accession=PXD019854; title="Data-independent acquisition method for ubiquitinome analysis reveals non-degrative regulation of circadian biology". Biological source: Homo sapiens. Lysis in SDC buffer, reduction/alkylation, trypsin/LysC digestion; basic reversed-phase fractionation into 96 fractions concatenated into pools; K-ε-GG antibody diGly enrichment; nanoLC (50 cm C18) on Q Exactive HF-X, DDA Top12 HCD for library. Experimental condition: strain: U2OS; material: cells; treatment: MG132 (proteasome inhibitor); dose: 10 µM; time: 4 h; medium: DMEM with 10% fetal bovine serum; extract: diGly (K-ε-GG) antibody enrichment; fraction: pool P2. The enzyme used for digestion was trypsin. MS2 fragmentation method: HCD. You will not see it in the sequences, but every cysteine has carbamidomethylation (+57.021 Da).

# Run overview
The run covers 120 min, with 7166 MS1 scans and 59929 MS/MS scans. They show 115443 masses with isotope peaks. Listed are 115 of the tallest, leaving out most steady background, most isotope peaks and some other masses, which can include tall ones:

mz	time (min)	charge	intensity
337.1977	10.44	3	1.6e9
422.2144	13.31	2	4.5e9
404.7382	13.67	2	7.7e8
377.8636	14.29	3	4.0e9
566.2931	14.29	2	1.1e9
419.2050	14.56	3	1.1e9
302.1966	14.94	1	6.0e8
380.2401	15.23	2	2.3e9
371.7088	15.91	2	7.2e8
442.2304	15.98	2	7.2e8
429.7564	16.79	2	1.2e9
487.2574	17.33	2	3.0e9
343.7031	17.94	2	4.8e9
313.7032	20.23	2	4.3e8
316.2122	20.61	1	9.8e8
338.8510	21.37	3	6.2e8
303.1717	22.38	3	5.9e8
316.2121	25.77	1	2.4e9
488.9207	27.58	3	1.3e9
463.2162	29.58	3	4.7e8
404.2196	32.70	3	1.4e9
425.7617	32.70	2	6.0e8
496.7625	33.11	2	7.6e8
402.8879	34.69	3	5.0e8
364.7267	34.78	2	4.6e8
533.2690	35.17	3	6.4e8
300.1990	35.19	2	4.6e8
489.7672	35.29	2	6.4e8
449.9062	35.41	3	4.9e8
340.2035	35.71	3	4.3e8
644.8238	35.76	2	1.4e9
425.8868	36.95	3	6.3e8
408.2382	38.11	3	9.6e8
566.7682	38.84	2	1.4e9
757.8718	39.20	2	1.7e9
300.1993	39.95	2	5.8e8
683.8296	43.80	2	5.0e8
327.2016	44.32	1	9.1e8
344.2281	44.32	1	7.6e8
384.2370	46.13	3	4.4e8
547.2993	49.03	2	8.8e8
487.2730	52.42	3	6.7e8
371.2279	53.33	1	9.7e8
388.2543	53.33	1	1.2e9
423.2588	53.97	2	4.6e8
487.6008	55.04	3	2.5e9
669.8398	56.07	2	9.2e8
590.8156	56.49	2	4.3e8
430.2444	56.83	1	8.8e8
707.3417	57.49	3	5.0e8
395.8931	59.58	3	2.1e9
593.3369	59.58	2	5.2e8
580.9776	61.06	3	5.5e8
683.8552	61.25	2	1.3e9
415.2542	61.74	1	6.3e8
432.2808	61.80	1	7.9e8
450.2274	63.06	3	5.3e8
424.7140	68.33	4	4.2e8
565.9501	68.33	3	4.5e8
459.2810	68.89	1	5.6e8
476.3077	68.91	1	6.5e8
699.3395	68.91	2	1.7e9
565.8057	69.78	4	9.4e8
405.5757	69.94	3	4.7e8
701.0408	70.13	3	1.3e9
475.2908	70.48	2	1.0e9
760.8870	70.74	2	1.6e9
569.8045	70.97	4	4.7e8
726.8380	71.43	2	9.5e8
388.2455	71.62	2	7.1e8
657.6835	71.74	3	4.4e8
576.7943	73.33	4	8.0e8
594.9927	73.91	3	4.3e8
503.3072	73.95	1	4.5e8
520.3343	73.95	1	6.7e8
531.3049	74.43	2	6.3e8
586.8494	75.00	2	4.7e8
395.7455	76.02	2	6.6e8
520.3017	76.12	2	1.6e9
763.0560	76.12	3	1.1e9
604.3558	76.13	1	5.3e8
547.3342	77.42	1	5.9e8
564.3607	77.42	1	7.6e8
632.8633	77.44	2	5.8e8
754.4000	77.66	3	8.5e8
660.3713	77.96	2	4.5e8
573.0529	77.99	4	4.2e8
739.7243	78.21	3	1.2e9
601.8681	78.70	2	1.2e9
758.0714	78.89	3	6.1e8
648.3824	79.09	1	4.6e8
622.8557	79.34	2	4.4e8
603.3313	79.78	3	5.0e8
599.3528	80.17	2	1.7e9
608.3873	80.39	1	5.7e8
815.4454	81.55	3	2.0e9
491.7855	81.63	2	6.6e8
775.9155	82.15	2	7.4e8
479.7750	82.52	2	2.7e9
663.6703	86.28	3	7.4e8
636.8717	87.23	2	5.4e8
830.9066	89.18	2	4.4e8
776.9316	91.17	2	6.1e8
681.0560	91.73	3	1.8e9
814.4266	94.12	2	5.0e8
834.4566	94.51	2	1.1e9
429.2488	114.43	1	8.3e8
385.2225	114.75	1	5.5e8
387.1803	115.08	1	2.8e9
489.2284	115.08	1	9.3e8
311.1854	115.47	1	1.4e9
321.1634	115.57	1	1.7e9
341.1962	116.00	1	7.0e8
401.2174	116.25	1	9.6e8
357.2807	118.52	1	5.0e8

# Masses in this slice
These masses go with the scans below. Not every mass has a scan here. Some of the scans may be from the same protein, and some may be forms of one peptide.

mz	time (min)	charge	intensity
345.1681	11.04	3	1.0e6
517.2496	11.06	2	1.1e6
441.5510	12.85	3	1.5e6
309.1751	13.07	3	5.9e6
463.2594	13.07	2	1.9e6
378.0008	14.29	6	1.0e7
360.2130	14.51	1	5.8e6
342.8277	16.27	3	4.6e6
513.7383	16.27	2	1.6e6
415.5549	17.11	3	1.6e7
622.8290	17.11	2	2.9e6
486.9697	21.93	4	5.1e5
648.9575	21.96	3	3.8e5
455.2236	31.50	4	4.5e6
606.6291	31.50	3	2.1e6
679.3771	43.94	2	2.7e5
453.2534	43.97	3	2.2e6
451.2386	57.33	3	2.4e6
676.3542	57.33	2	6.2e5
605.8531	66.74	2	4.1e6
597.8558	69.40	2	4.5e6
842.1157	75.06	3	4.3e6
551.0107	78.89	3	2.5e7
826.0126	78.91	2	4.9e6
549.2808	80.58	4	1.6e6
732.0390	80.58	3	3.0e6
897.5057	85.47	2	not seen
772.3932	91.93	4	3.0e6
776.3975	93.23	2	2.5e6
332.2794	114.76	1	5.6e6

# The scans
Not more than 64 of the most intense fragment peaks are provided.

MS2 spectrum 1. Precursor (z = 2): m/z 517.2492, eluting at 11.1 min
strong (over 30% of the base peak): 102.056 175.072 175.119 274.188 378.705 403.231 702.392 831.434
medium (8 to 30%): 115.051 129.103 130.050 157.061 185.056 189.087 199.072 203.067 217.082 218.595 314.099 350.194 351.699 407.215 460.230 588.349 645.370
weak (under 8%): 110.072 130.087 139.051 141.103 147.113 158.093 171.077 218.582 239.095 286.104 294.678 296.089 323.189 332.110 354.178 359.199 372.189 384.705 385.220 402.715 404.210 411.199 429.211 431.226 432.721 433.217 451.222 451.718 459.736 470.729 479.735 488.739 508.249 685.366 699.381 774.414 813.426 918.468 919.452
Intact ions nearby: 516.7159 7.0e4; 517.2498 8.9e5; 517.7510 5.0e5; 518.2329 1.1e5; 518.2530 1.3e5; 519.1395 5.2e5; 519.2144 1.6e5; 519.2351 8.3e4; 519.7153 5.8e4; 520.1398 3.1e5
Peak identities: 175.119 -> y1 +R, 274.188 -> y2 +V, 403.231 -> y3 +E, 645.370 -> y4 +K[GG], 323.189 -> y4^2, 702.392 -> y5 +G, 351.699 -> y5^2, 831.434 -> y6 +E, 918.468 -> y7 +S, 459.736 -> y7^2, 203.067 -> b2 +DS, 332.110 -> b3 +E, 158.093 -> y1-NH3, 385.220 -> y3-H2O, 685.366 -> y5-NH3, 813.426 -> y6-H2O, 407.215 -> y6-H2O^2, 451.222 -> y7-NH3^2, 185.056 -> b2-H2O, 314.099 -> b3-H2O, 175.072 -> a2, 508.249 -> prec-H2O^2, 189.087 -> internal SE-CO, 199.072 -> internal SE-H2O, 217.082 -> internal SE, 354.178 -> internal K[GG]E-H2O, 372.189 -> internal K[GG]E, 411.199 -> internal EGK[GG]-H2O, 429.211 -> internal EGK[GG], 102.056 -> Imm-E
Top hit: DSEGK[GG]EVR, very high, 99%

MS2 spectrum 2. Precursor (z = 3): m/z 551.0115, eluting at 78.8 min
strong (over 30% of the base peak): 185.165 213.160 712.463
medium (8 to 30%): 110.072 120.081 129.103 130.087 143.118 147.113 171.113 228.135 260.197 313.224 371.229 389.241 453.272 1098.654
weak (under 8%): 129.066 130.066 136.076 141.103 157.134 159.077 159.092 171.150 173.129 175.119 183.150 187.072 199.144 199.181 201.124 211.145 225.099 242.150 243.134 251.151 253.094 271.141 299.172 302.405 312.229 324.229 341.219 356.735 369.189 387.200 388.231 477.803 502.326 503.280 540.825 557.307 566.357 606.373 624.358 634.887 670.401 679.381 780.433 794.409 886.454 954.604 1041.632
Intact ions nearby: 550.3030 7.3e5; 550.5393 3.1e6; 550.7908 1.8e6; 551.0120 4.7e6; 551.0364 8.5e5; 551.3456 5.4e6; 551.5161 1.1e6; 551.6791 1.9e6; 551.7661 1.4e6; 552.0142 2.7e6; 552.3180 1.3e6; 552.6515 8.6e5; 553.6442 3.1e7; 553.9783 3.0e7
Peak identities: 147.113 -> y1 +K, 260.197 -> y2 +I, 389.241 -> y3 +E, 502.326 -> y4 +I, 712.463 -> y6 +PL, 356.735 -> y6^2, 954.604 -> y7 +K[GG], 477.803 -> y7^2, 1041.632 -> y8 +S, 1098.654 -> y9 +G, 606.373 -> y10^2 +L, 634.887 -> y11^2 +G, 670.401 -> y12^2 +A, 213.160 -> b2 +LV, 312.229 -> b3 +V, 129.103 -> y1-H2O, 130.087 -> y1-NH3, 371.229 -> y3-H2O, 540.825 -> y9-H2O^2, 185.165 -> a2, 129.066 -> internal AG, 143.118 -> internal VA-CO, 171.113 -> internal VA, 171.150 -> internal VV-CO, 183.150 -> internal PL-CO, 199.144 -> internal VV, 211.145 -> internal PL, 228.135 -> internal VAG, 242.150 -> internal AGL, 243.134 -> internal IE, 299.172 -> internal AGLG, 324.229 -> internal PLI, 341.219 -> internal VAGL, 369.189 -> internal GSK[GG]-H2O, 387.200 -> internal GSK[GG], 453.272 -> internal PLIE, 566.357 -> internal PLIEI
Top hit: LVVAGLGSK[GG]PLIEIK, very high, 99%

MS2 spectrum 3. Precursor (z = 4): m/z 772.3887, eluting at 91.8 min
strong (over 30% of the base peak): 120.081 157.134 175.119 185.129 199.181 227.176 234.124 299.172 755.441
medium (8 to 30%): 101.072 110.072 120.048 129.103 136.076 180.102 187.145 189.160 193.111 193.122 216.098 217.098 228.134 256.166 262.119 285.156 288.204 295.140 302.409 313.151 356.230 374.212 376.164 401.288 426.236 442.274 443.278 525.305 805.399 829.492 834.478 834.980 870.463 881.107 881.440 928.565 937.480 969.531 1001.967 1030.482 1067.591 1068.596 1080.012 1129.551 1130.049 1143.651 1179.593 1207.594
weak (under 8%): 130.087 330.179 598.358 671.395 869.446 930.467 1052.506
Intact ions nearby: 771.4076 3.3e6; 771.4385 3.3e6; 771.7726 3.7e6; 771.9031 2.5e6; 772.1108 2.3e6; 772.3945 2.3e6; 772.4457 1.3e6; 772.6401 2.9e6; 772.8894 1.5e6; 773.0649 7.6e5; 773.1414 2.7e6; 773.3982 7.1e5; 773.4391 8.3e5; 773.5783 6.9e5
Peak identities: no ion series assigned
Top hit: no reliable match

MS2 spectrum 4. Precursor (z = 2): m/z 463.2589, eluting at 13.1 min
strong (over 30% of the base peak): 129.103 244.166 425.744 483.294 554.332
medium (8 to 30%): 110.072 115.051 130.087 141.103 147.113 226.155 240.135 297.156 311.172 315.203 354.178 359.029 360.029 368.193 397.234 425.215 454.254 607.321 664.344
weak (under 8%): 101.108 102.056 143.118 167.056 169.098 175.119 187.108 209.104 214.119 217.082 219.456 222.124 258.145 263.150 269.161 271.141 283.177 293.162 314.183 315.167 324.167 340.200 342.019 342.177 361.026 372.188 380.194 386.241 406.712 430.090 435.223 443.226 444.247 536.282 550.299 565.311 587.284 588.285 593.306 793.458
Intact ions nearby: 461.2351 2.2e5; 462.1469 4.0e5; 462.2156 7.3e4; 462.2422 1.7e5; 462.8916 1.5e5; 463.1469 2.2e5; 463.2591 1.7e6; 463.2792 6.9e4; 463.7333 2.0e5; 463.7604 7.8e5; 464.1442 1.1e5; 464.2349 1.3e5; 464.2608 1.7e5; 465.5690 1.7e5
Peak identities: 147.113 -> y1 +K, 244.166 -> y2 +P, 315.203 -> y3 +A, 386.241 -> y4 +A, 483.294 -> y5 +P, 554.332 -> y6 +A, 372.188 -> b2 +EK[GG], 443.226 -> b3 +A, 129.103 -> y1-H2O, 130.087 -> y1-NH3, 226.155 -> y2-H2O, 354.178 -> b2-H2O, 425.215 -> b3-H2O, 593.306 -> b5-H2O, 297.156 -> b5-H2O^2, 664.344 -> b6-H2O, 102.056 -> a1, 454.254 -> prec-H2O^2, 141.103 -> internal AP-CO, 169.098 -> internal AP, 240.135 -> internal APA, 311.172 -> internal APAA, 314.183 -> internal K[GG]A, 101.108 -> Imm-K
Top hit: EK[GG]APAAPK, very high, 99%

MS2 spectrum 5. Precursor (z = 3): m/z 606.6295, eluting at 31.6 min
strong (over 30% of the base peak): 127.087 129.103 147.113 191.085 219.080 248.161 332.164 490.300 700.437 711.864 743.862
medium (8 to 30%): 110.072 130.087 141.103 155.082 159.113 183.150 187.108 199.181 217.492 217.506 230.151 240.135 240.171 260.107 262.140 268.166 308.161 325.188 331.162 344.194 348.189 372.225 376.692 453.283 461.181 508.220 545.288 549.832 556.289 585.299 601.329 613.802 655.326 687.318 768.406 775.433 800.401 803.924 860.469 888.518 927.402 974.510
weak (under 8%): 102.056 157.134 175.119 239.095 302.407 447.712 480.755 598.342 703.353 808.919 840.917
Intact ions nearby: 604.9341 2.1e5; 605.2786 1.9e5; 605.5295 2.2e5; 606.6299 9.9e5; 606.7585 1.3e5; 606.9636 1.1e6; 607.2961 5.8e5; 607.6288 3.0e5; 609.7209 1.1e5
Peak identities: 147.113 -> y1 +K, 248.161 -> y2 +T, 490.300 -> y3 +K[GG], 700.437 -> y5 +PI, 860.469 -> y6 +C, 974.510 -> y7 +N, 556.289 -> y8^2 +H, 613.802 -> y9^2 +D, 687.318 -> y10^2 +M[Oxidation], 743.862 -> y11^2 +L, 800.401 -> y12^2 +I, 219.080 -> b2 +M[Oxidation]A, 332.164 -> b3 +I, 129.103 -> y1-H2O, 130.087 -> y1-NH3, 230.151 -> y2-H2O, 711.864 -> y11-CH4SO^2, 768.406 -> y12-CH4SO^2, 155.082 -> b2-CH4SO, 268.166 -> b3-CH4SO, 191.085 -> a2, 585.299 -> prec-CH4SO^3, 344.194 -> internal K[GG]T, 453.283 -> internal PIK[GG], 110.072 -> Imm-H
Top hit: M[Oxidation]AILM[Oxidation]DHNCPIK[GG]TK, very high, 99%

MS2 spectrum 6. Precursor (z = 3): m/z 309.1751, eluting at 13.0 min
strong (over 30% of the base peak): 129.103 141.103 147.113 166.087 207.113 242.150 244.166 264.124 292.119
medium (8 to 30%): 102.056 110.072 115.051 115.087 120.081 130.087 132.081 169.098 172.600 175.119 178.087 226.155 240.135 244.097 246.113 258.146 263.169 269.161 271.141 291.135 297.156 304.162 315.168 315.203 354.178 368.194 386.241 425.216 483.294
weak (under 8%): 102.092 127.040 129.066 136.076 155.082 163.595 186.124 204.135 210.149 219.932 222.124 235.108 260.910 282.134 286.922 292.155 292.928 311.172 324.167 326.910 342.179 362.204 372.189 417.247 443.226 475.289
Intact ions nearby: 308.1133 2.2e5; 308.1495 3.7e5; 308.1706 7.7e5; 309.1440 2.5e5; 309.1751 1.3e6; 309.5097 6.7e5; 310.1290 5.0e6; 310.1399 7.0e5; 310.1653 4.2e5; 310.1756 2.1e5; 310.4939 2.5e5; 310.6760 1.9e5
The same neutral mass as scan 4, at another charge and at about the same time. Shared peaks include that scan's b2, b3, y1, y2, y3, y4 and y5.
Peak identities: 147.113 -> y1 +K, 244.166 -> y2 +P, 315.203 -> y3 +A, 386.241 -> y4 +A, 483.294 -> y5 +P, 242.150 -> y5^2, 372.189 -> b2 +EK[GG], 443.226 -> b3 +A, 129.103 -> y1-H2O, 130.087 -> y1-NH3, 226.155 -> y2-H2O, 354.178 -> b2-H2O, 178.087 -> b2-NH3^2, 425.216 -> b3-H2O, 297.156 -> b5-H2O^2, 102.056 -> a1, 240.135 -> internal APA, 311.172 -> internal APAA
Top hit: EK[GG]APAAPK, very high, 99%

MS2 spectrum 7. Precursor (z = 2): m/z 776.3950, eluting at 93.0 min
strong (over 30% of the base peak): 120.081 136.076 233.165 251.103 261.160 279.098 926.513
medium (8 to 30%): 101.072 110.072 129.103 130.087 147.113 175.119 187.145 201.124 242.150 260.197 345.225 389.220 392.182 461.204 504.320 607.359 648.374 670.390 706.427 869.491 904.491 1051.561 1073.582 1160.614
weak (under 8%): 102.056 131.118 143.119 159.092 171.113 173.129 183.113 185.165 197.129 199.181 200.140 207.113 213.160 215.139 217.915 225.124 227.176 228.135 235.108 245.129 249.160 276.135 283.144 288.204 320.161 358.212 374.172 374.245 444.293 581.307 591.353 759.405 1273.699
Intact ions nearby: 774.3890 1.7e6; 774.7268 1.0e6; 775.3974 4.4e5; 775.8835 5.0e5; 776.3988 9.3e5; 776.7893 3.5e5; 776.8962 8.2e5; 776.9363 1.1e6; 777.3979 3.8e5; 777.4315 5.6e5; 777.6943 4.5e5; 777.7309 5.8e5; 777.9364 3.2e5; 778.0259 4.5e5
Peak identities: 175.119 -> y1 +R, 288.204 -> y2 +L, 345.225 -> y3 +G, 444.293 -> y4 +V, 607.359 -> y5 +Y, 706.427 -> y6 +V, 869.491 -> y7 +Y, 926.513 -> y8 +G, 1073.582 -> y9 +F, 1160.614 -> y10 +S, 1273.699 -> y11 +L, 279.098 -> b2 +DY, 392.182 -> b3 +L, 374.172 -> b3-H2O, 461.204 -> b4-H2O, 251.103 -> a2, 143.119 -> internal GL-CO, 171.113 -> internal GL, 173.129 -> internal LS-CO, 183.113 -> internal LS-H2O, 201.124 -> internal LS, 207.113 -> internal SF-CO, 235.108 -> internal SF, 320.161 -> internal GYV, 120.081 -> Imm-F, 136.076 -> Imm-Y
Top hit: DYLSFGYVYVGLR, very high, 99%

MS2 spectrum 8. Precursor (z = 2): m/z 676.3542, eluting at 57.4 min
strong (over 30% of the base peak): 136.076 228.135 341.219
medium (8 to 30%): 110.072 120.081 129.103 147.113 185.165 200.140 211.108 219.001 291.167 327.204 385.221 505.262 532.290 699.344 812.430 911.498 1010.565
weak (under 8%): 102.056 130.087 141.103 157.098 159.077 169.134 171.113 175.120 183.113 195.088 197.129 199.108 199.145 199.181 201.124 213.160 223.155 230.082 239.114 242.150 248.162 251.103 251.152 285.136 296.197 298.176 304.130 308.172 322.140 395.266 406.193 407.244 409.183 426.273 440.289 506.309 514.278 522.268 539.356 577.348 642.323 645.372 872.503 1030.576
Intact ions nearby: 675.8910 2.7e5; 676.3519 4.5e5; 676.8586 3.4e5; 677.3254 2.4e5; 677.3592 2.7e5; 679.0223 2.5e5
Peak identities: 147.113 -> y1 +K, 248.162 -> y2 +T, 385.221 -> y3 +H, 532.290 -> y4 +F, 645.372 -> y5 +I, 872.503 -> y7 +NI, 1030.576 -> y9 +SA, 159.077 -> b2 +TG, 322.140 -> b3 +Y, 129.103 -> y1-H2O, 130.087 -> y1-NH3, 514.278 -> y4-H2O, 304.130 -> b3-H2O, 341.219 -> internal NII, 110.072 -> Imm-H, 120.081 -> Imm-F, 136.076 -> Imm-Y
Top hit: TGYSANIIFHTK, very high, 99%

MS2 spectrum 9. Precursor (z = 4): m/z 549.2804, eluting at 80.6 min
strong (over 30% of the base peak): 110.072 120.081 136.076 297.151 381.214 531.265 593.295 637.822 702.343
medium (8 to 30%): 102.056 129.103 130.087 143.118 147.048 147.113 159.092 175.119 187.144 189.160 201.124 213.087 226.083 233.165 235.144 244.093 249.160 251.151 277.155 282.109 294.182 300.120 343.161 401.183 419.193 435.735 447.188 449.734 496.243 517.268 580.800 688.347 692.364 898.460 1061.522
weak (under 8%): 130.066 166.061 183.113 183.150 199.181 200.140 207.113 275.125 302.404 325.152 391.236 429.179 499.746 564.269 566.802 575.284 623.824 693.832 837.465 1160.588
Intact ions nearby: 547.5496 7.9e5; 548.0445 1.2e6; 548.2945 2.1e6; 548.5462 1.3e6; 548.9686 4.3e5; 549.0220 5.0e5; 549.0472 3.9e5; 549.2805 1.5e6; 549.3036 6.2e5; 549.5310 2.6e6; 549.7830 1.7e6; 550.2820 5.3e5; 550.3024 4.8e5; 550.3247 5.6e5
Peak identities: 147.113 -> y1 +K, 294.182 -> y2 +F, 381.214 -> y3 +S, 496.243 -> y4 +D, 593.295 -> y5 +P, 297.151 -> y5^2, 692.364 -> y6 +V, 277.155 -> b2 +YL, 898.460 -> b7, 449.734 -> b7^2, 1061.522 -> b8 +Y, 531.265 -> b8^2, 1160.588 -> b9 +V, 580.800 -> b9^2, 637.822 -> b10^2 +N, 702.343 -> b11^2 +E, 129.103 -> y1-H2O, 130.087 -> y1-NH3, 575.284 -> y5-H2O, 693.832 -> b11-NH3^2, 249.160 -> a2, 213.087 -> internal PD, 226.083 -> internal NE-H2O, 244.093 -> internal NE, 251.151 -> internal LH, 282.109 -> internal PDS-H2O, 300.120 -> internal PDS, 325.152 -> internal VNE-H2O, 343.161 -> internal VNE, 447.188 -> internal PDSF, 102.056 -> Imm-E, 110.072 -> Imm-H, 120.081 -> Imm-F, 136.076 -> Imm-Y
Top hit: YLLHFSHYVNEVVPDSFK, very high, 99%

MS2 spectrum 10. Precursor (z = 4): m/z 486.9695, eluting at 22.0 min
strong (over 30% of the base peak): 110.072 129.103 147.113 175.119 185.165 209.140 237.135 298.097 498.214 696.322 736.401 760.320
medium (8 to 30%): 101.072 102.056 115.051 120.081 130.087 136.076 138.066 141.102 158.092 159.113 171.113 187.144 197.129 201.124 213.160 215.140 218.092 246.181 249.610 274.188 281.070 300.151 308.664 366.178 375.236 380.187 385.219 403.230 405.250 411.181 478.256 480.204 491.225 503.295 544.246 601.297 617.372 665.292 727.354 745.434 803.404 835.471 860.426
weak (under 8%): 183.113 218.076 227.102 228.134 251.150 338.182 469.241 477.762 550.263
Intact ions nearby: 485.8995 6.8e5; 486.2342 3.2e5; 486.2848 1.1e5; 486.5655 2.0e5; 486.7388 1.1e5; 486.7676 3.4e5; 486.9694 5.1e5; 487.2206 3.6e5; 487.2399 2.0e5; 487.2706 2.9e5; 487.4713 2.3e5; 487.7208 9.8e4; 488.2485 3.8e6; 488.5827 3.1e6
Peak identities: 175.119 -> y1 +R, 274.188 -> y2 +V, 403.230 -> y3 +E, 550.263 -> y4 +M[Oxidation], 665.292 -> y5 +D, 298.097 -> b2 +CH, 411.181 -> b3 +L, 498.214 -> b4 +S, 249.610 -> b4^2, 158.092 -> y1-NH3, 385.219 -> y3-H2O, 601.297 -> y5-CH4SO, 480.204 -> b4-H2O, 469.241 -> internal PEK[GG], 102.056 -> Imm-E, 110.072 -> Imm-H
Top hit: CHLSPEK[GG]NAEDM[Oxidation]EVR, very high, 99%
Probably mixed in: HVTFNQVK (2+, m/z 486.77): 147.113 -> y1, 237.135 -> b2, 246.181 -> y2, 338.182 -> b3, 727.354 -> b6, 736.401 -> y6, 835.471 -> y7

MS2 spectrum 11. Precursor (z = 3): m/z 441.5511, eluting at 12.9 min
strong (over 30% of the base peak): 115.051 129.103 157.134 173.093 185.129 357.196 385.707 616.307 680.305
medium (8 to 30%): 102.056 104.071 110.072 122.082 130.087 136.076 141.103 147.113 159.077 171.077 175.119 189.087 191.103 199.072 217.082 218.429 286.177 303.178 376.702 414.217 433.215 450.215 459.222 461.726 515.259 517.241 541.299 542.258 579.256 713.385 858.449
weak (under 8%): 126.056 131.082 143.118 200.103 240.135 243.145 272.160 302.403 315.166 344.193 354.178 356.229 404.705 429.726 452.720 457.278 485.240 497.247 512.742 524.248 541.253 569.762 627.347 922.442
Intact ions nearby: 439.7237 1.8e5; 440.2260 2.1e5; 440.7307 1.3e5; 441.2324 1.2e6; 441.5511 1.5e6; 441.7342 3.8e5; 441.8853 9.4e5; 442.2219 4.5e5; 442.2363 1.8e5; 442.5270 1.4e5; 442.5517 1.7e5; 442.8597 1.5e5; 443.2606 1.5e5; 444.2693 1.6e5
Peak identities: 175.119 -> y1 +R, 303.178 -> y2 +Q, 450.215 -> y3 +M[Oxidation], 579.256 -> y4 +E, 680.305 -> y5 +T, 922.442 -> y6 +K[GG], 461.726 -> y6^2, 569.762 -> y8^2 +SE, 185.129 -> b2 +LA, 272.160 -> b3 +S, 515.259 -> y4-CH4SO, 616.307 -> y5-CH4SO, 858.449 -> y6-CH4SO, 429.726 -> y6-CH4SO^2, 452.720 -> y6-H2O^2, 517.241 -> y7-H2O^2, 157.134 -> a2, 459.222 -> internal SEK[GG], 102.056 -> Imm-E
Top hit: LASEK[GG]TEM[Oxidation]QR, very high, 99%

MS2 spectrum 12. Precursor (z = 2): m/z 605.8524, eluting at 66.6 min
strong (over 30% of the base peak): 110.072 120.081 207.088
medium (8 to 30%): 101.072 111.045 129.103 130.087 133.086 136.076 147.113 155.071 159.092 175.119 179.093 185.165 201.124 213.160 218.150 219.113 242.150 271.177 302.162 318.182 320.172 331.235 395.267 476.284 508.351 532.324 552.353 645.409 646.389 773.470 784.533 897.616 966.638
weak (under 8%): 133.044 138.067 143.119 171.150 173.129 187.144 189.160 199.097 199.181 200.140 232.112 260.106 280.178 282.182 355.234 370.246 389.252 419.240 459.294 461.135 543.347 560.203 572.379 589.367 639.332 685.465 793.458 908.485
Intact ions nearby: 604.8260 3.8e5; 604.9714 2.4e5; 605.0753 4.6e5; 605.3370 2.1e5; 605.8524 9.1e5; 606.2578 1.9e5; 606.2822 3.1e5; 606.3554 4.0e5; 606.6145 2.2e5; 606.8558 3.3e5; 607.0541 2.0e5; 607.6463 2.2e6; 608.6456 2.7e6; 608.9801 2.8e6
Peak identities: 147.113 -> y1 +K, 218.150 -> y2 +A, 331.235 -> y3 +I, 459.294 -> y4 +Q, 572.379 -> y5 +L, 685.465 -> y6 +L, 784.533 -> y7 +V, 897.616 -> y8 +I, 639.332 -> b5, 320.172 -> b5^2, 129.103 -> y1-H2O, 130.087 -> y1-NH3, 200.140 -> y2-H2O, 201.124 -> y2-NH3, 355.234 -> internal LLQ, 101.072 -> Imm-Q, 110.072 -> Imm-H, 133.044 -> Imm-C(cam)
Top hit: H[Oxidation]CIVLLQIAK, high, 90%

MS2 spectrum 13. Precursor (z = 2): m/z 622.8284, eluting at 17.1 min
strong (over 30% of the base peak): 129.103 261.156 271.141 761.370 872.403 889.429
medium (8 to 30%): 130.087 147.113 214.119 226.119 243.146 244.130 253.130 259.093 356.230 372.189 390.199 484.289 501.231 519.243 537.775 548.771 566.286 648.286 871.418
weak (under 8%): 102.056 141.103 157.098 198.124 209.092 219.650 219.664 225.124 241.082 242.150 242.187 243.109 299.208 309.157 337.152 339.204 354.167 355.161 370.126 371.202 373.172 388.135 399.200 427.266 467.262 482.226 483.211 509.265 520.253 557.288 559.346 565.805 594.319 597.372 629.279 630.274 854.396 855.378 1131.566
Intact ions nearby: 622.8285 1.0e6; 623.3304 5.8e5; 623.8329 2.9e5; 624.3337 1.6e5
Peak identities: 147.113 -> y1 +K, 261.156 -> y2 +N, 390.199 -> y3 +E, 519.243 -> y4 +E, 648.286 -> y5 +E, 761.370 -> y6 +L, 889.429 -> y7 +Q, 1131.566 -> y8 +K[GG], 566.286 -> y8^2, 356.230 -> b2 +LK[GG], 484.289 -> b3 +Q, 597.372 -> b4 +L, 129.103 -> y1-H2O, 130.087 -> y1-NH3, 243.146 -> y2-H2O, 244.130 -> y2-NH3, 372.189 -> y3-H2O, 373.172 -> y3-NH3, 501.231 -> y4-H2O, 630.274 -> y5-H2O, 871.418 -> y7-H2O, 872.403 -> y7-NH3, 339.204 -> b2-NH3, 467.262 -> b3-NH3, 241.082 -> internal EE-H2O, 242.150 -> internal QL, 259.093 -> internal EE, 370.126 -> internal EEE-H2O, 371.202 -> internal K[GG]Q, 388.135 -> internal EEE, 102.056 -> Imm-E
Top hit: LK[GG]QLEEENK, very high, 99%

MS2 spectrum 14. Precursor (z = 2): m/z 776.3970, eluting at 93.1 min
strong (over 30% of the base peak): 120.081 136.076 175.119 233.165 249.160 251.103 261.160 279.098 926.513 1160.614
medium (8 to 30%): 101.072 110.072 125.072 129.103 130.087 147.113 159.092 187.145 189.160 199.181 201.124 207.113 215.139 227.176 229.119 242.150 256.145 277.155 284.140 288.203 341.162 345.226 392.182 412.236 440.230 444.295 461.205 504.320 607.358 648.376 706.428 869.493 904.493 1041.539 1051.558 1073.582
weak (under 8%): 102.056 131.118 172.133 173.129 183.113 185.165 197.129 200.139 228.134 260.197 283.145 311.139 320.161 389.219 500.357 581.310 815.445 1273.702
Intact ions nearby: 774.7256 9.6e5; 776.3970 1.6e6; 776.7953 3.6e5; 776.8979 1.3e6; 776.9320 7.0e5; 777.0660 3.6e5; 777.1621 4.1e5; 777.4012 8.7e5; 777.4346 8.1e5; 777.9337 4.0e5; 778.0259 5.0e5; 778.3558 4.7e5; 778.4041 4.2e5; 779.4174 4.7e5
Same precursor as scan 7 and at about the same time. Shared peaks include scan 7's y4, y5, y6, y7, y8, y9, y10 and y11.
Peak identities: 175.119 -> y1 +R, 288.203 -> y2 +L, 345.226 -> y3 +G, 444.295 -> y4 +V, 607.358 -> y5 +Y, 706.428 -> y6 +V, 869.493 -> y7 +Y, 926.513 -> y8 +G, 1073.582 -> y9 +F, 1160.614 -> y10 +S, 1273.702 -> y11 +L, 279.098 -> b2 +DY, 392.182 -> b3 +L, 461.205 -> b4-H2O, 251.103 -> a2, 173.129 -> internal LS-CO, 183.113 -> internal LS-H2O, 201.124 -> internal LS, 249.160 -> internal YL-CO, 277.155 -> internal YL, 320.161 -> internal GYV, 120.081 -> Imm-F, 136.076 -> Imm-Y
Top hit: DYLSFGYVYVGLR, very high, 99%

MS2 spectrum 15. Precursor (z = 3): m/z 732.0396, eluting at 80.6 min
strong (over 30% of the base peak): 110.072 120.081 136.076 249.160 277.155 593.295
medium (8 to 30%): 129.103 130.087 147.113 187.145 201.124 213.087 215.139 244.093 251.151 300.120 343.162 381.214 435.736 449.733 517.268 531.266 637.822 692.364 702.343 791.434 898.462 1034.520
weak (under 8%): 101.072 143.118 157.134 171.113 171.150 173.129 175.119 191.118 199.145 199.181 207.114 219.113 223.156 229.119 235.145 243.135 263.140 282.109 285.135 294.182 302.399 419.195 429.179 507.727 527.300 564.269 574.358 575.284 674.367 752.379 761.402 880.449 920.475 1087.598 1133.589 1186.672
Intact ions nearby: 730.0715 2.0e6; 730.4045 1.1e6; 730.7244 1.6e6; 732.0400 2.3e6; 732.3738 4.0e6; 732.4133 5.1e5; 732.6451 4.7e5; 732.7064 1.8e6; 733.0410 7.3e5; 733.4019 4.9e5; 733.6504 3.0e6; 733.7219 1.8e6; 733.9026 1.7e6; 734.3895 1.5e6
The same neutral mass as scan 9, in a different charge state and at about the same time. Recurring here: that scan's b8^2, b10^2, b11^2, y1, y2, y3, y5 and y6.
Peak identities: 147.113 -> y1 +K, 294.182 -> y2 +F, 381.214 -> y3 +S, 593.295 -> y5 +PD, 692.364 -> y6 +V, 791.434 -> y7 +V, 920.475 -> y8 +E, 1034.520 -> y9 +N, 1133.589 -> y10 +V, 277.155 -> b2 +YL, 527.300 -> b4 +LH, 674.367 -> b5 +F, 761.402 -> b6 +S, 898.462 -> b7 +H, 449.733 -> b7^2, 531.266 -> b8^2 +Y, 637.822 -> b10^2 +VN, 702.343 -> b11^2 +E, 129.103 -> y1-H2O, 130.087 -> y1-NH3, 575.284 -> y5-H2O, 880.449 -> b7-H2O, 249.160 -> a2, 171.150 -> internal VV-CO, 199.145 -> internal VV, 201.124 -> internal EV-CO, 213.087 -> internal PD, 223.156 -> internal LH-CO, 229.119 -> internal EV, 235.145 -> internal YV-CO, 244.093 -> internal NE, 251.151 -> internal LH, 263.140 -> internal YV, 282.109 -> internal PDS-H2O, 285.135 -> internal HF, 300.120 -> internal PDS, 343.162 -> internal VNE, 110.072 -> Imm-H, 120.081 -> Imm-F, 136.076 -> Imm-Y
Top hit: YLLHFSHYVNEVVPDSFK, very high, 99%

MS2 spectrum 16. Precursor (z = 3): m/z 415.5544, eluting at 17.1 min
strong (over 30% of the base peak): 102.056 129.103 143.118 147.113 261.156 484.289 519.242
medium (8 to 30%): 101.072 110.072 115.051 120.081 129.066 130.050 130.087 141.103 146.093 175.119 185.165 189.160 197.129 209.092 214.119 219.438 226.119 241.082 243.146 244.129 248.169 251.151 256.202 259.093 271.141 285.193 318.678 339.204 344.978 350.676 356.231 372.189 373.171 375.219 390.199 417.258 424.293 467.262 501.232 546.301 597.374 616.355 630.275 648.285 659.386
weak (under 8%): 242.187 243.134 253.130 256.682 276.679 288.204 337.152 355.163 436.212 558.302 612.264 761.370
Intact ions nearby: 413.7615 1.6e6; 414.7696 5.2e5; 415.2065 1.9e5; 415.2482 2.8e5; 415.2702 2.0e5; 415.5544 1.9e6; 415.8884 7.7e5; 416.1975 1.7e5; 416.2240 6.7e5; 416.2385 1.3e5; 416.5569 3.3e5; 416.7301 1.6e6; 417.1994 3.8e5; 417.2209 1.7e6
Same neutral mass as scan 13, in a different charge state and at about the same time. The peaks in common include that scan's b3, b4, y1, y2, y3, y4, y5 and y6.
Peak identities: 147.113 -> y1 +K, 261.156 -> y2 +N, 390.199 -> y3 +E, 519.242 -> y4 +E, 648.285 -> y5 +E, 761.370 -> y6 +L, 356.231 -> b2 +LK[GG], 484.289 -> b3 +Q, 597.374 -> b4 +L, 129.103 -> y1-H2O, 130.087 -> y1-NH3, 243.146 -> y2-H2O, 244.129 -> y2-NH3, 372.189 -> y3-H2O, 373.171 -> y3-NH3, 501.232 -> y4-H2O, 630.275 -> y5-H2O, 436.212 -> y7-H2O^2, 339.204 -> b2-NH3, 467.262 -> b3-NH3, 101.072 -> Imm-Q, 102.056 -> Imm-E
Top hit: LK[GG]QLEEENK, very high, 99%

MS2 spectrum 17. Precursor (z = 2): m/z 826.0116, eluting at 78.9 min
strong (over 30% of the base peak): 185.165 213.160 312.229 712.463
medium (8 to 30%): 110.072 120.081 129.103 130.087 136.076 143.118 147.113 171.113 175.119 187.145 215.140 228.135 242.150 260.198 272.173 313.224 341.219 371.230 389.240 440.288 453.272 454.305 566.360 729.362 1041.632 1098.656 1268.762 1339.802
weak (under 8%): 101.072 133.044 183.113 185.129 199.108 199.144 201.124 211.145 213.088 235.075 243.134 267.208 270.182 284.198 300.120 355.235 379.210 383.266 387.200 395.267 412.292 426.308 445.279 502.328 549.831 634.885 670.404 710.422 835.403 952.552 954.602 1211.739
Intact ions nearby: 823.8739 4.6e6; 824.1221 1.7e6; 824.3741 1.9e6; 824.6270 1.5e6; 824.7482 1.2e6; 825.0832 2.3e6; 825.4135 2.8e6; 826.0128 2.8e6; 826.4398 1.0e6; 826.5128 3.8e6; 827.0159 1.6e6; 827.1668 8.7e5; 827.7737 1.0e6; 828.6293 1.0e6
The same neutral mass as scan 2, in a different charge state and at about the same time. Recurring here: that scan's y3, y4, y6, y7, y8, y9, y11^2 and y12^2.
Peak identities: 147.113 -> y1 +K, 260.198 -> y2 +I, 389.240 -> y3 +E, 502.328 -> y4 +I, 712.463 -> y6 +PL, 954.602 -> y7 +K[GG], 1041.632 -> y8 +S, 1098.656 -> y9 +G, 549.831 -> y9^2, 1211.739 -> y10 +L, 1268.762 -> y11 +G, 634.885 -> y11^2, 1339.802 -> y12 +A, 670.404 -> y12^2, 213.160 -> b2 +LV, 312.229 -> b3 +V, 383.266 -> b4 +A, 440.288 -> b5 +G, 129.103 -> y1-H2O, 130.087 -> y1-NH3, 371.230 -> y3-H2O, 185.165 -> a2, 412.292 -> a5, 143.118 -> internal VA-CO, 171.113 -> internal VA, 199.144 -> internal VV, 211.145 -> internal PL, 215.140 -> internal IE-CO, 228.135 -> internal VAG, 242.150 -> internal AGL, 243.134 -> internal IE, 270.182 -> internal VVA, 341.219 -> internal VAGL, 387.200 -> internal GSK[GG], 453.272 -> internal PLIE, 566.360 -> internal PLIEI
Top hit: LVVAGLGSK[GG]PLIEIK, very high, 99%

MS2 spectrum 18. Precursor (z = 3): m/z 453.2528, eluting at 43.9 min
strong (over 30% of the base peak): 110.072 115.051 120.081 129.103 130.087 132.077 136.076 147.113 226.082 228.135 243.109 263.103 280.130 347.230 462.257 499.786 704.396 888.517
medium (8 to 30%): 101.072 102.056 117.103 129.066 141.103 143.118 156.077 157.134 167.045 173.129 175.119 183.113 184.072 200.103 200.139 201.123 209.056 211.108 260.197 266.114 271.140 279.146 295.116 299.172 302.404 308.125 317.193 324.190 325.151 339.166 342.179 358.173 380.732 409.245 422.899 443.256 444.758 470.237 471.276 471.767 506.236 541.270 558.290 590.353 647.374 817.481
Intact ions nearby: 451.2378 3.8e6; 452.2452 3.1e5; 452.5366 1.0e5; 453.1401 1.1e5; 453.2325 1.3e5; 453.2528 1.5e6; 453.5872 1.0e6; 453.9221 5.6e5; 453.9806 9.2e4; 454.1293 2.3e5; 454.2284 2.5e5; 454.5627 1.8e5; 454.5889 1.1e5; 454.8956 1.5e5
Peak identities: 147.113 -> y1 +K, 260.197 -> y2 +L, 347.230 -> y3 +S, 462.257 -> y4 +D, 704.396 -> y5 +K[GG], 817.481 -> y6 +L, 409.245 -> y6^2, 888.517 -> y7 +A, 444.758 -> y7^2, 243.109 -> b2 +NQ, 342.179 -> b3 +V, 470.237 -> b4 +Q, 541.270 -> b5 +A, 129.103 -> y1-H2O, 130.087 -> y1-NH3, 499.786 -> y8-H2O^2, 226.082 -> b2-NH3, 325.151 -> b3-NH3, 299.172 -> internal VQA, 558.290 -> internal LK[GG]DS, 101.072 -> Imm-Q
Top hit: NQVQALK[GG]DSLK, very high, 99%

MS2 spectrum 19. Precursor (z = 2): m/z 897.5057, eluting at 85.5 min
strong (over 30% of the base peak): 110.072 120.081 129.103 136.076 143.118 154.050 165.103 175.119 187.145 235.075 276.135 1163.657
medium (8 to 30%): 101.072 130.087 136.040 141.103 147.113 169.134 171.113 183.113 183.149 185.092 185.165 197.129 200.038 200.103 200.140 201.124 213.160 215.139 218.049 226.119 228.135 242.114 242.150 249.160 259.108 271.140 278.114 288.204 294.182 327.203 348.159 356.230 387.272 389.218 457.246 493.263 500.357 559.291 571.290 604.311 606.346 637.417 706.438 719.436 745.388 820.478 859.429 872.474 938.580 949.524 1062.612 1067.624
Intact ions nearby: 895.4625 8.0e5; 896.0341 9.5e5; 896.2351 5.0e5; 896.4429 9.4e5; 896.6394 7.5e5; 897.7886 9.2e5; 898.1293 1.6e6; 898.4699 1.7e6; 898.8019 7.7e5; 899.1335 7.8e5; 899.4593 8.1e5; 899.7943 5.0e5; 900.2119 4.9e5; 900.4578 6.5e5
Peak identities: 147.113 -> y1 +K, 493.263 -> y5, 606.346 -> y6 +L, 719.436 -> y7 +L, 820.478 -> y8 +T, 949.524 -> y9 +E, 1062.612 -> y10 +I, 1163.657 -> y11 +T, 276.135 -> b2 +FQ, 389.218 -> b3 +L, 129.103 -> y1-H2O, 130.087 -> y1-NH3, 259.108 -> b2-NH3, 101.072 -> Imm-Q, 120.081 -> Imm-F
Top hit: FQLK[GG]TIETLLGSTTK, very high, 99%

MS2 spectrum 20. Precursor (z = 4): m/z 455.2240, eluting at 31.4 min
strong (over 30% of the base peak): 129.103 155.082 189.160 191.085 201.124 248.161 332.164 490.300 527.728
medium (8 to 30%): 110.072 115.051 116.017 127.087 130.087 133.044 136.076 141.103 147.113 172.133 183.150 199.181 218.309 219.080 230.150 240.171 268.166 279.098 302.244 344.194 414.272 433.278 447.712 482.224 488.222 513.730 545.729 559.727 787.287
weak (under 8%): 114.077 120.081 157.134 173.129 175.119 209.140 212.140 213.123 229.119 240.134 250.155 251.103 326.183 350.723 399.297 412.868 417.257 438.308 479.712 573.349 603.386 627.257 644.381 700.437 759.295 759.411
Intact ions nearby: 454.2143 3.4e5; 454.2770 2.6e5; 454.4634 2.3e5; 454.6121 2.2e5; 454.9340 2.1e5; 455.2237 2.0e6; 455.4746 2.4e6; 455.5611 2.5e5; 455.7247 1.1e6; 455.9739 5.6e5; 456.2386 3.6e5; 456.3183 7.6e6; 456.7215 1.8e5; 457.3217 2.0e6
Same neutral mass as scan 5, at another charge and at about the same time. Shared peaks include scan 5's b2, b3, y1, y2, y3 and y5.
Peak identities: 147.113 -> y1 +K, 248.161 -> y2 +T, 490.300 -> y3 +K[GG], 603.386 -> y4 +I, 700.437 -> y5 +P, 350.723 -> y5^2, 219.080 -> b2 +M[Oxidation]A, 332.164 -> b3 +I, 479.712 -> b8^2, 559.727 -> b9^2 +C, 129.103 -> y1-H2O, 130.087 -> y1-NH3, 230.150 -> y2-H2O, 155.082 -> b2-CH4SO, 268.166 -> b3-CH4SO, 191.085 -> a2, 110.072 -> Imm-H, 133.044 -> Imm-C(cam)
Top hit: M[Oxidation]AILM[Oxidation]DHNCPIK[GG]TK, very high, 99%

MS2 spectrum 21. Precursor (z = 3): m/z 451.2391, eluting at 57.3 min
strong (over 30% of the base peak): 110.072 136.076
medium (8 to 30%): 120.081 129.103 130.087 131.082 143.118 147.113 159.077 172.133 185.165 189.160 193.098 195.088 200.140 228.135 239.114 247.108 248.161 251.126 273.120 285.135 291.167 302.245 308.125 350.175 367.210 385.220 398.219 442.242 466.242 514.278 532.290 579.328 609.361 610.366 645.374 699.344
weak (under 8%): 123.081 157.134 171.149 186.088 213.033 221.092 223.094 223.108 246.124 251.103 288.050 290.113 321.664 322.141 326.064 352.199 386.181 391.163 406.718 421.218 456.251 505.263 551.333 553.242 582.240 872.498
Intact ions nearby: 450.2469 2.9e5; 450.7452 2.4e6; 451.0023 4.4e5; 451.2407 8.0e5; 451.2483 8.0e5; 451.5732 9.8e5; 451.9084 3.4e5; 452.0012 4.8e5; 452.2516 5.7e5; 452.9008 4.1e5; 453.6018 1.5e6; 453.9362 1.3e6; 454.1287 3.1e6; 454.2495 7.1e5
Same neutral mass as scan 8, in a different charge state and at about the same time. Recurring here: that scan's b2, b3, y1, y2, y3, y4, y5 and y7.
Peak identities: 147.113 -> y1 +K, 248.161 -> y2 +T, 385.220 -> y3 +H, 532.290 -> y4 +F, 645.374 -> y5 +I, 872.498 -> y7 +NI, 159.077 -> b2 +TG, 322.141 -> b3 +Y, 129.103 -> y1-H2O, 130.087 -> y1-NH3, 367.210 -> y3-H2O, 514.278 -> y4-H2O, 391.163 -> b4-H2O, 131.082 -> a2, 273.120 -> internal SAN, 290.113 -> internal GYS-H2O, 308.125 -> internal GYS, 386.181 -> internal FHT, 398.219 -> internal IFH, 110.072 -> Imm-H, 120.081 -> Imm-F, 136.076 -> Imm-Y
Top hit: TGYSANIIFHTK, very high, 99%

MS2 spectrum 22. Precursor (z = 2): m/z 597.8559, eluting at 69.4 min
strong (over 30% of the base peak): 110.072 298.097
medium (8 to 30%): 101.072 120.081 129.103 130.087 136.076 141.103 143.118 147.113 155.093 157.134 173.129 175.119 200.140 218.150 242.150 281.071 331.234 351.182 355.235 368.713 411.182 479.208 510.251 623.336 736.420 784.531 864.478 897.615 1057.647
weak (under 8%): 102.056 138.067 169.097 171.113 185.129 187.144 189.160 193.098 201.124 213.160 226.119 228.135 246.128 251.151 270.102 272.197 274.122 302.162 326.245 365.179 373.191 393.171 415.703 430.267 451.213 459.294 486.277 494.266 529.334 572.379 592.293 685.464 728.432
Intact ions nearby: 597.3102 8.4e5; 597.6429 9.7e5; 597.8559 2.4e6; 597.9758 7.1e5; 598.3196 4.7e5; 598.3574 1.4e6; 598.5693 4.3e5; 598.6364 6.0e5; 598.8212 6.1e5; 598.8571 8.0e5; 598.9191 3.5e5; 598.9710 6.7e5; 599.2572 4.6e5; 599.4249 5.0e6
Compared with scan 12, this peptide measures about 15.99 Da lighter. Shared peaks include that scan's y1, y2, y3, y4, y5, y6, y7 and y8. Shifted by that mass: scan 12's b5 to 623.336.
Peak identities: 147.113 -> y1 +K, 218.150 -> y2 +A, 331.234 -> y3 +I, 459.294 -> y4 +Q, 572.379 -> y5 +L, 685.464 -> y6 +L, 784.531 -> y7 +V, 897.615 -> y8 +I, 1057.647 -> y9 +C, 298.097 -> b2 +HC, 411.182 -> b3 +I, 510.251 -> b4 +V, 623.336 -> b5 +L, 736.420 -> b6 +L, 368.713 -> b6^2, 864.478 -> b7 +Q, 129.103 -> y1-H2O, 130.087 -> y1-NH3, 200.140 -> y2-H2O, 201.124 -> y2-NH3, 393.171 -> b3-H2O, 270.102 -> a2, 157.134 -> internal IA-CO, 185.129 -> internal IA, 213.160 -> internal IV, 242.150 -> internal LQ, 246.128 -> internal CI-CO, 274.122 -> internal CI, 326.245 -> internal IVL, 355.235 -> internal LLQ, 373.191 -> internal CIV, 486.277 -> internal CIVL, 101.072 -> Imm-Q, 110.072 -> Imm-H
Top hit: HCIVLLQIAK, very high, 99%

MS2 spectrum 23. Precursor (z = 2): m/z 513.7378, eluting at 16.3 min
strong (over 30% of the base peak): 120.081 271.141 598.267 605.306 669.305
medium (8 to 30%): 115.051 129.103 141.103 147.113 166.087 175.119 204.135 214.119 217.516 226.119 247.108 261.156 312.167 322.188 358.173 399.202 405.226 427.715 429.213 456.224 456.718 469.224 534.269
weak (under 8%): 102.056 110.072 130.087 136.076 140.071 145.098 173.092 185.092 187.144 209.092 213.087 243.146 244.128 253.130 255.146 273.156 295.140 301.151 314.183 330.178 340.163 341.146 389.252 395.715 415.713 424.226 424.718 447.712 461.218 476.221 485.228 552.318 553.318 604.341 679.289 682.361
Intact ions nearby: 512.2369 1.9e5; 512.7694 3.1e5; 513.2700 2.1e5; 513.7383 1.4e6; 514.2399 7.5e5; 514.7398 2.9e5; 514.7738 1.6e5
Peak identities: 175.119 -> y1 +R, 322.188 -> y2 +F, 469.224 -> y3 +M[Oxidation], 598.267 -> y4 +E, 669.305 -> y5 +A, 456.224 -> y6^2 +K[GG], 358.173 -> b2 +DK[GG], 429.213 -> b3 +A, 405.226 -> y3-CH4SO, 534.269 -> y4-CH4SO, 605.306 -> y5-CH4SO, 424.226 -> y6-CH4SO^2, 447.712 -> y6-NH3^2, 340.163 -> b2-H2O, 341.146 -> b2-NH3, 330.178 -> a2, 102.056 -> Imm-E, 120.081 -> Imm-F
Top hit: DK[GG]AEM[Oxidation]FR, high, 95%

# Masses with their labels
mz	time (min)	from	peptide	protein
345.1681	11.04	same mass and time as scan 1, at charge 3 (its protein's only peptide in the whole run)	DSEGK[GG]EVR	PPIP5K2 (rests on one peptide)
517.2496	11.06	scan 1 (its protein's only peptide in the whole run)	DSEGK[GG]EVR	PPIP5K2 (rests on one peptide)
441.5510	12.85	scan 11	LASEK[GG]TEM[Oxidation]QR	TLE1 (or a close relative)
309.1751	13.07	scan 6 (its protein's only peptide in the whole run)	EK[GG]APAAPK	NRXN2 (rests on one peptide)
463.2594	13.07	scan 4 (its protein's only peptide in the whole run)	EK[GG]APAAPK	NRXN2 (rests on one peptide)
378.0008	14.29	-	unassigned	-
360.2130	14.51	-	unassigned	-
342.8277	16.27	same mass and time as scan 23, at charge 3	DK[GG]AEM[Oxidation]FR	POLE2
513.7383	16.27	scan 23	DK[GG]AEM[Oxidation]FR	POLE2
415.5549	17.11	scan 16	LK[GG]QLEEENK	POLE2
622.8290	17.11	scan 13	LK[GG]QLEEENK	POLE2
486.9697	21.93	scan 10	CHLSPEK[GG]NAEDM[Oxidation]EVR	BTN2A2 (or a close relative)
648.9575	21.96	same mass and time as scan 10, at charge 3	CHLSPEK[GG]NAEDM[Oxidation]EVR	BTN2A2 (or a close relative)
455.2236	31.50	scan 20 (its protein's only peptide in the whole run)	M[Oxidation]AILM[Oxidation]DHNCPIK[GG]TK	SLC18A2 (rests on one peptide)
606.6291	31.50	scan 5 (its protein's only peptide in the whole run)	M[Oxidation]AILM[Oxidation]DHNCPIK[GG]TK	SLC18A2 (rests on one peptide)
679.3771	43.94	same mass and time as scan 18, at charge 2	NQVQALK[GG]DSLK	POLE2
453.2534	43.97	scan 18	NQVQALK[GG]DSLK	POLE2
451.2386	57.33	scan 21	TGYSANIIFHTK	OSBPL9
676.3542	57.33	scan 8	TGYSANIIFHTK	OSBPL9
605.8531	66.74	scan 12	H[Oxidation]CIVLLQIAK	OSBPL9
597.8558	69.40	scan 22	HCIVLLQIAK	OSBPL9
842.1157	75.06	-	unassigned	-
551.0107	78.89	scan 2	LVVAGLGSK[GG]PLIEIK	BTN2A2
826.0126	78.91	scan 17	LVVAGLGSK[GG]PLIEIK	BTN2A2
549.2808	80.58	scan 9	YLLHFSHYVNEVVPDSFK	DNAJC16
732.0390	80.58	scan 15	YLLHFSHYVNEVVPDSFK	DNAJC16
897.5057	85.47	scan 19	FQLK[GG]TIETLLGSTTK	POLE2
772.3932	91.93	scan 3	unassigned	-
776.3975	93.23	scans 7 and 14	DYLSFGYVYVGLR	DNAJC16
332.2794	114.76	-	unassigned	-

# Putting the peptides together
- Scans 2, 10 and 17: 2 peptides of Butyrophilin subfamily 2 member A2 (BTN2A2, Q8WVV5). These scans cover residues 55-69 and 144-158 of its 523 residues. 1 of the peptides could also come from a close relative.
- Scans 7, 9, 14 and 15: 2 peptides of DnaJ homolog subfamily C member 16 (DNAJC16, Q9Y2G8). These scans cover residues 142-159 and 296-308 of its 782 residues.
- Scans 8, 12, 21 and 22: 2 peptides of Oxysterol-binding protein-related protein 9 (OSBPL9, Q96SU4). These scans cover residues 172-181 and 584-595 of its 736 residues.
- Scans 13, 16, 18, 19 and 23: 4 peptides of DNA polymerase epsilon subunit 2 (POLE2, P56282). These scans cover residues 125-131, 163-177, 275-283 and 333-343 of its 527 residues.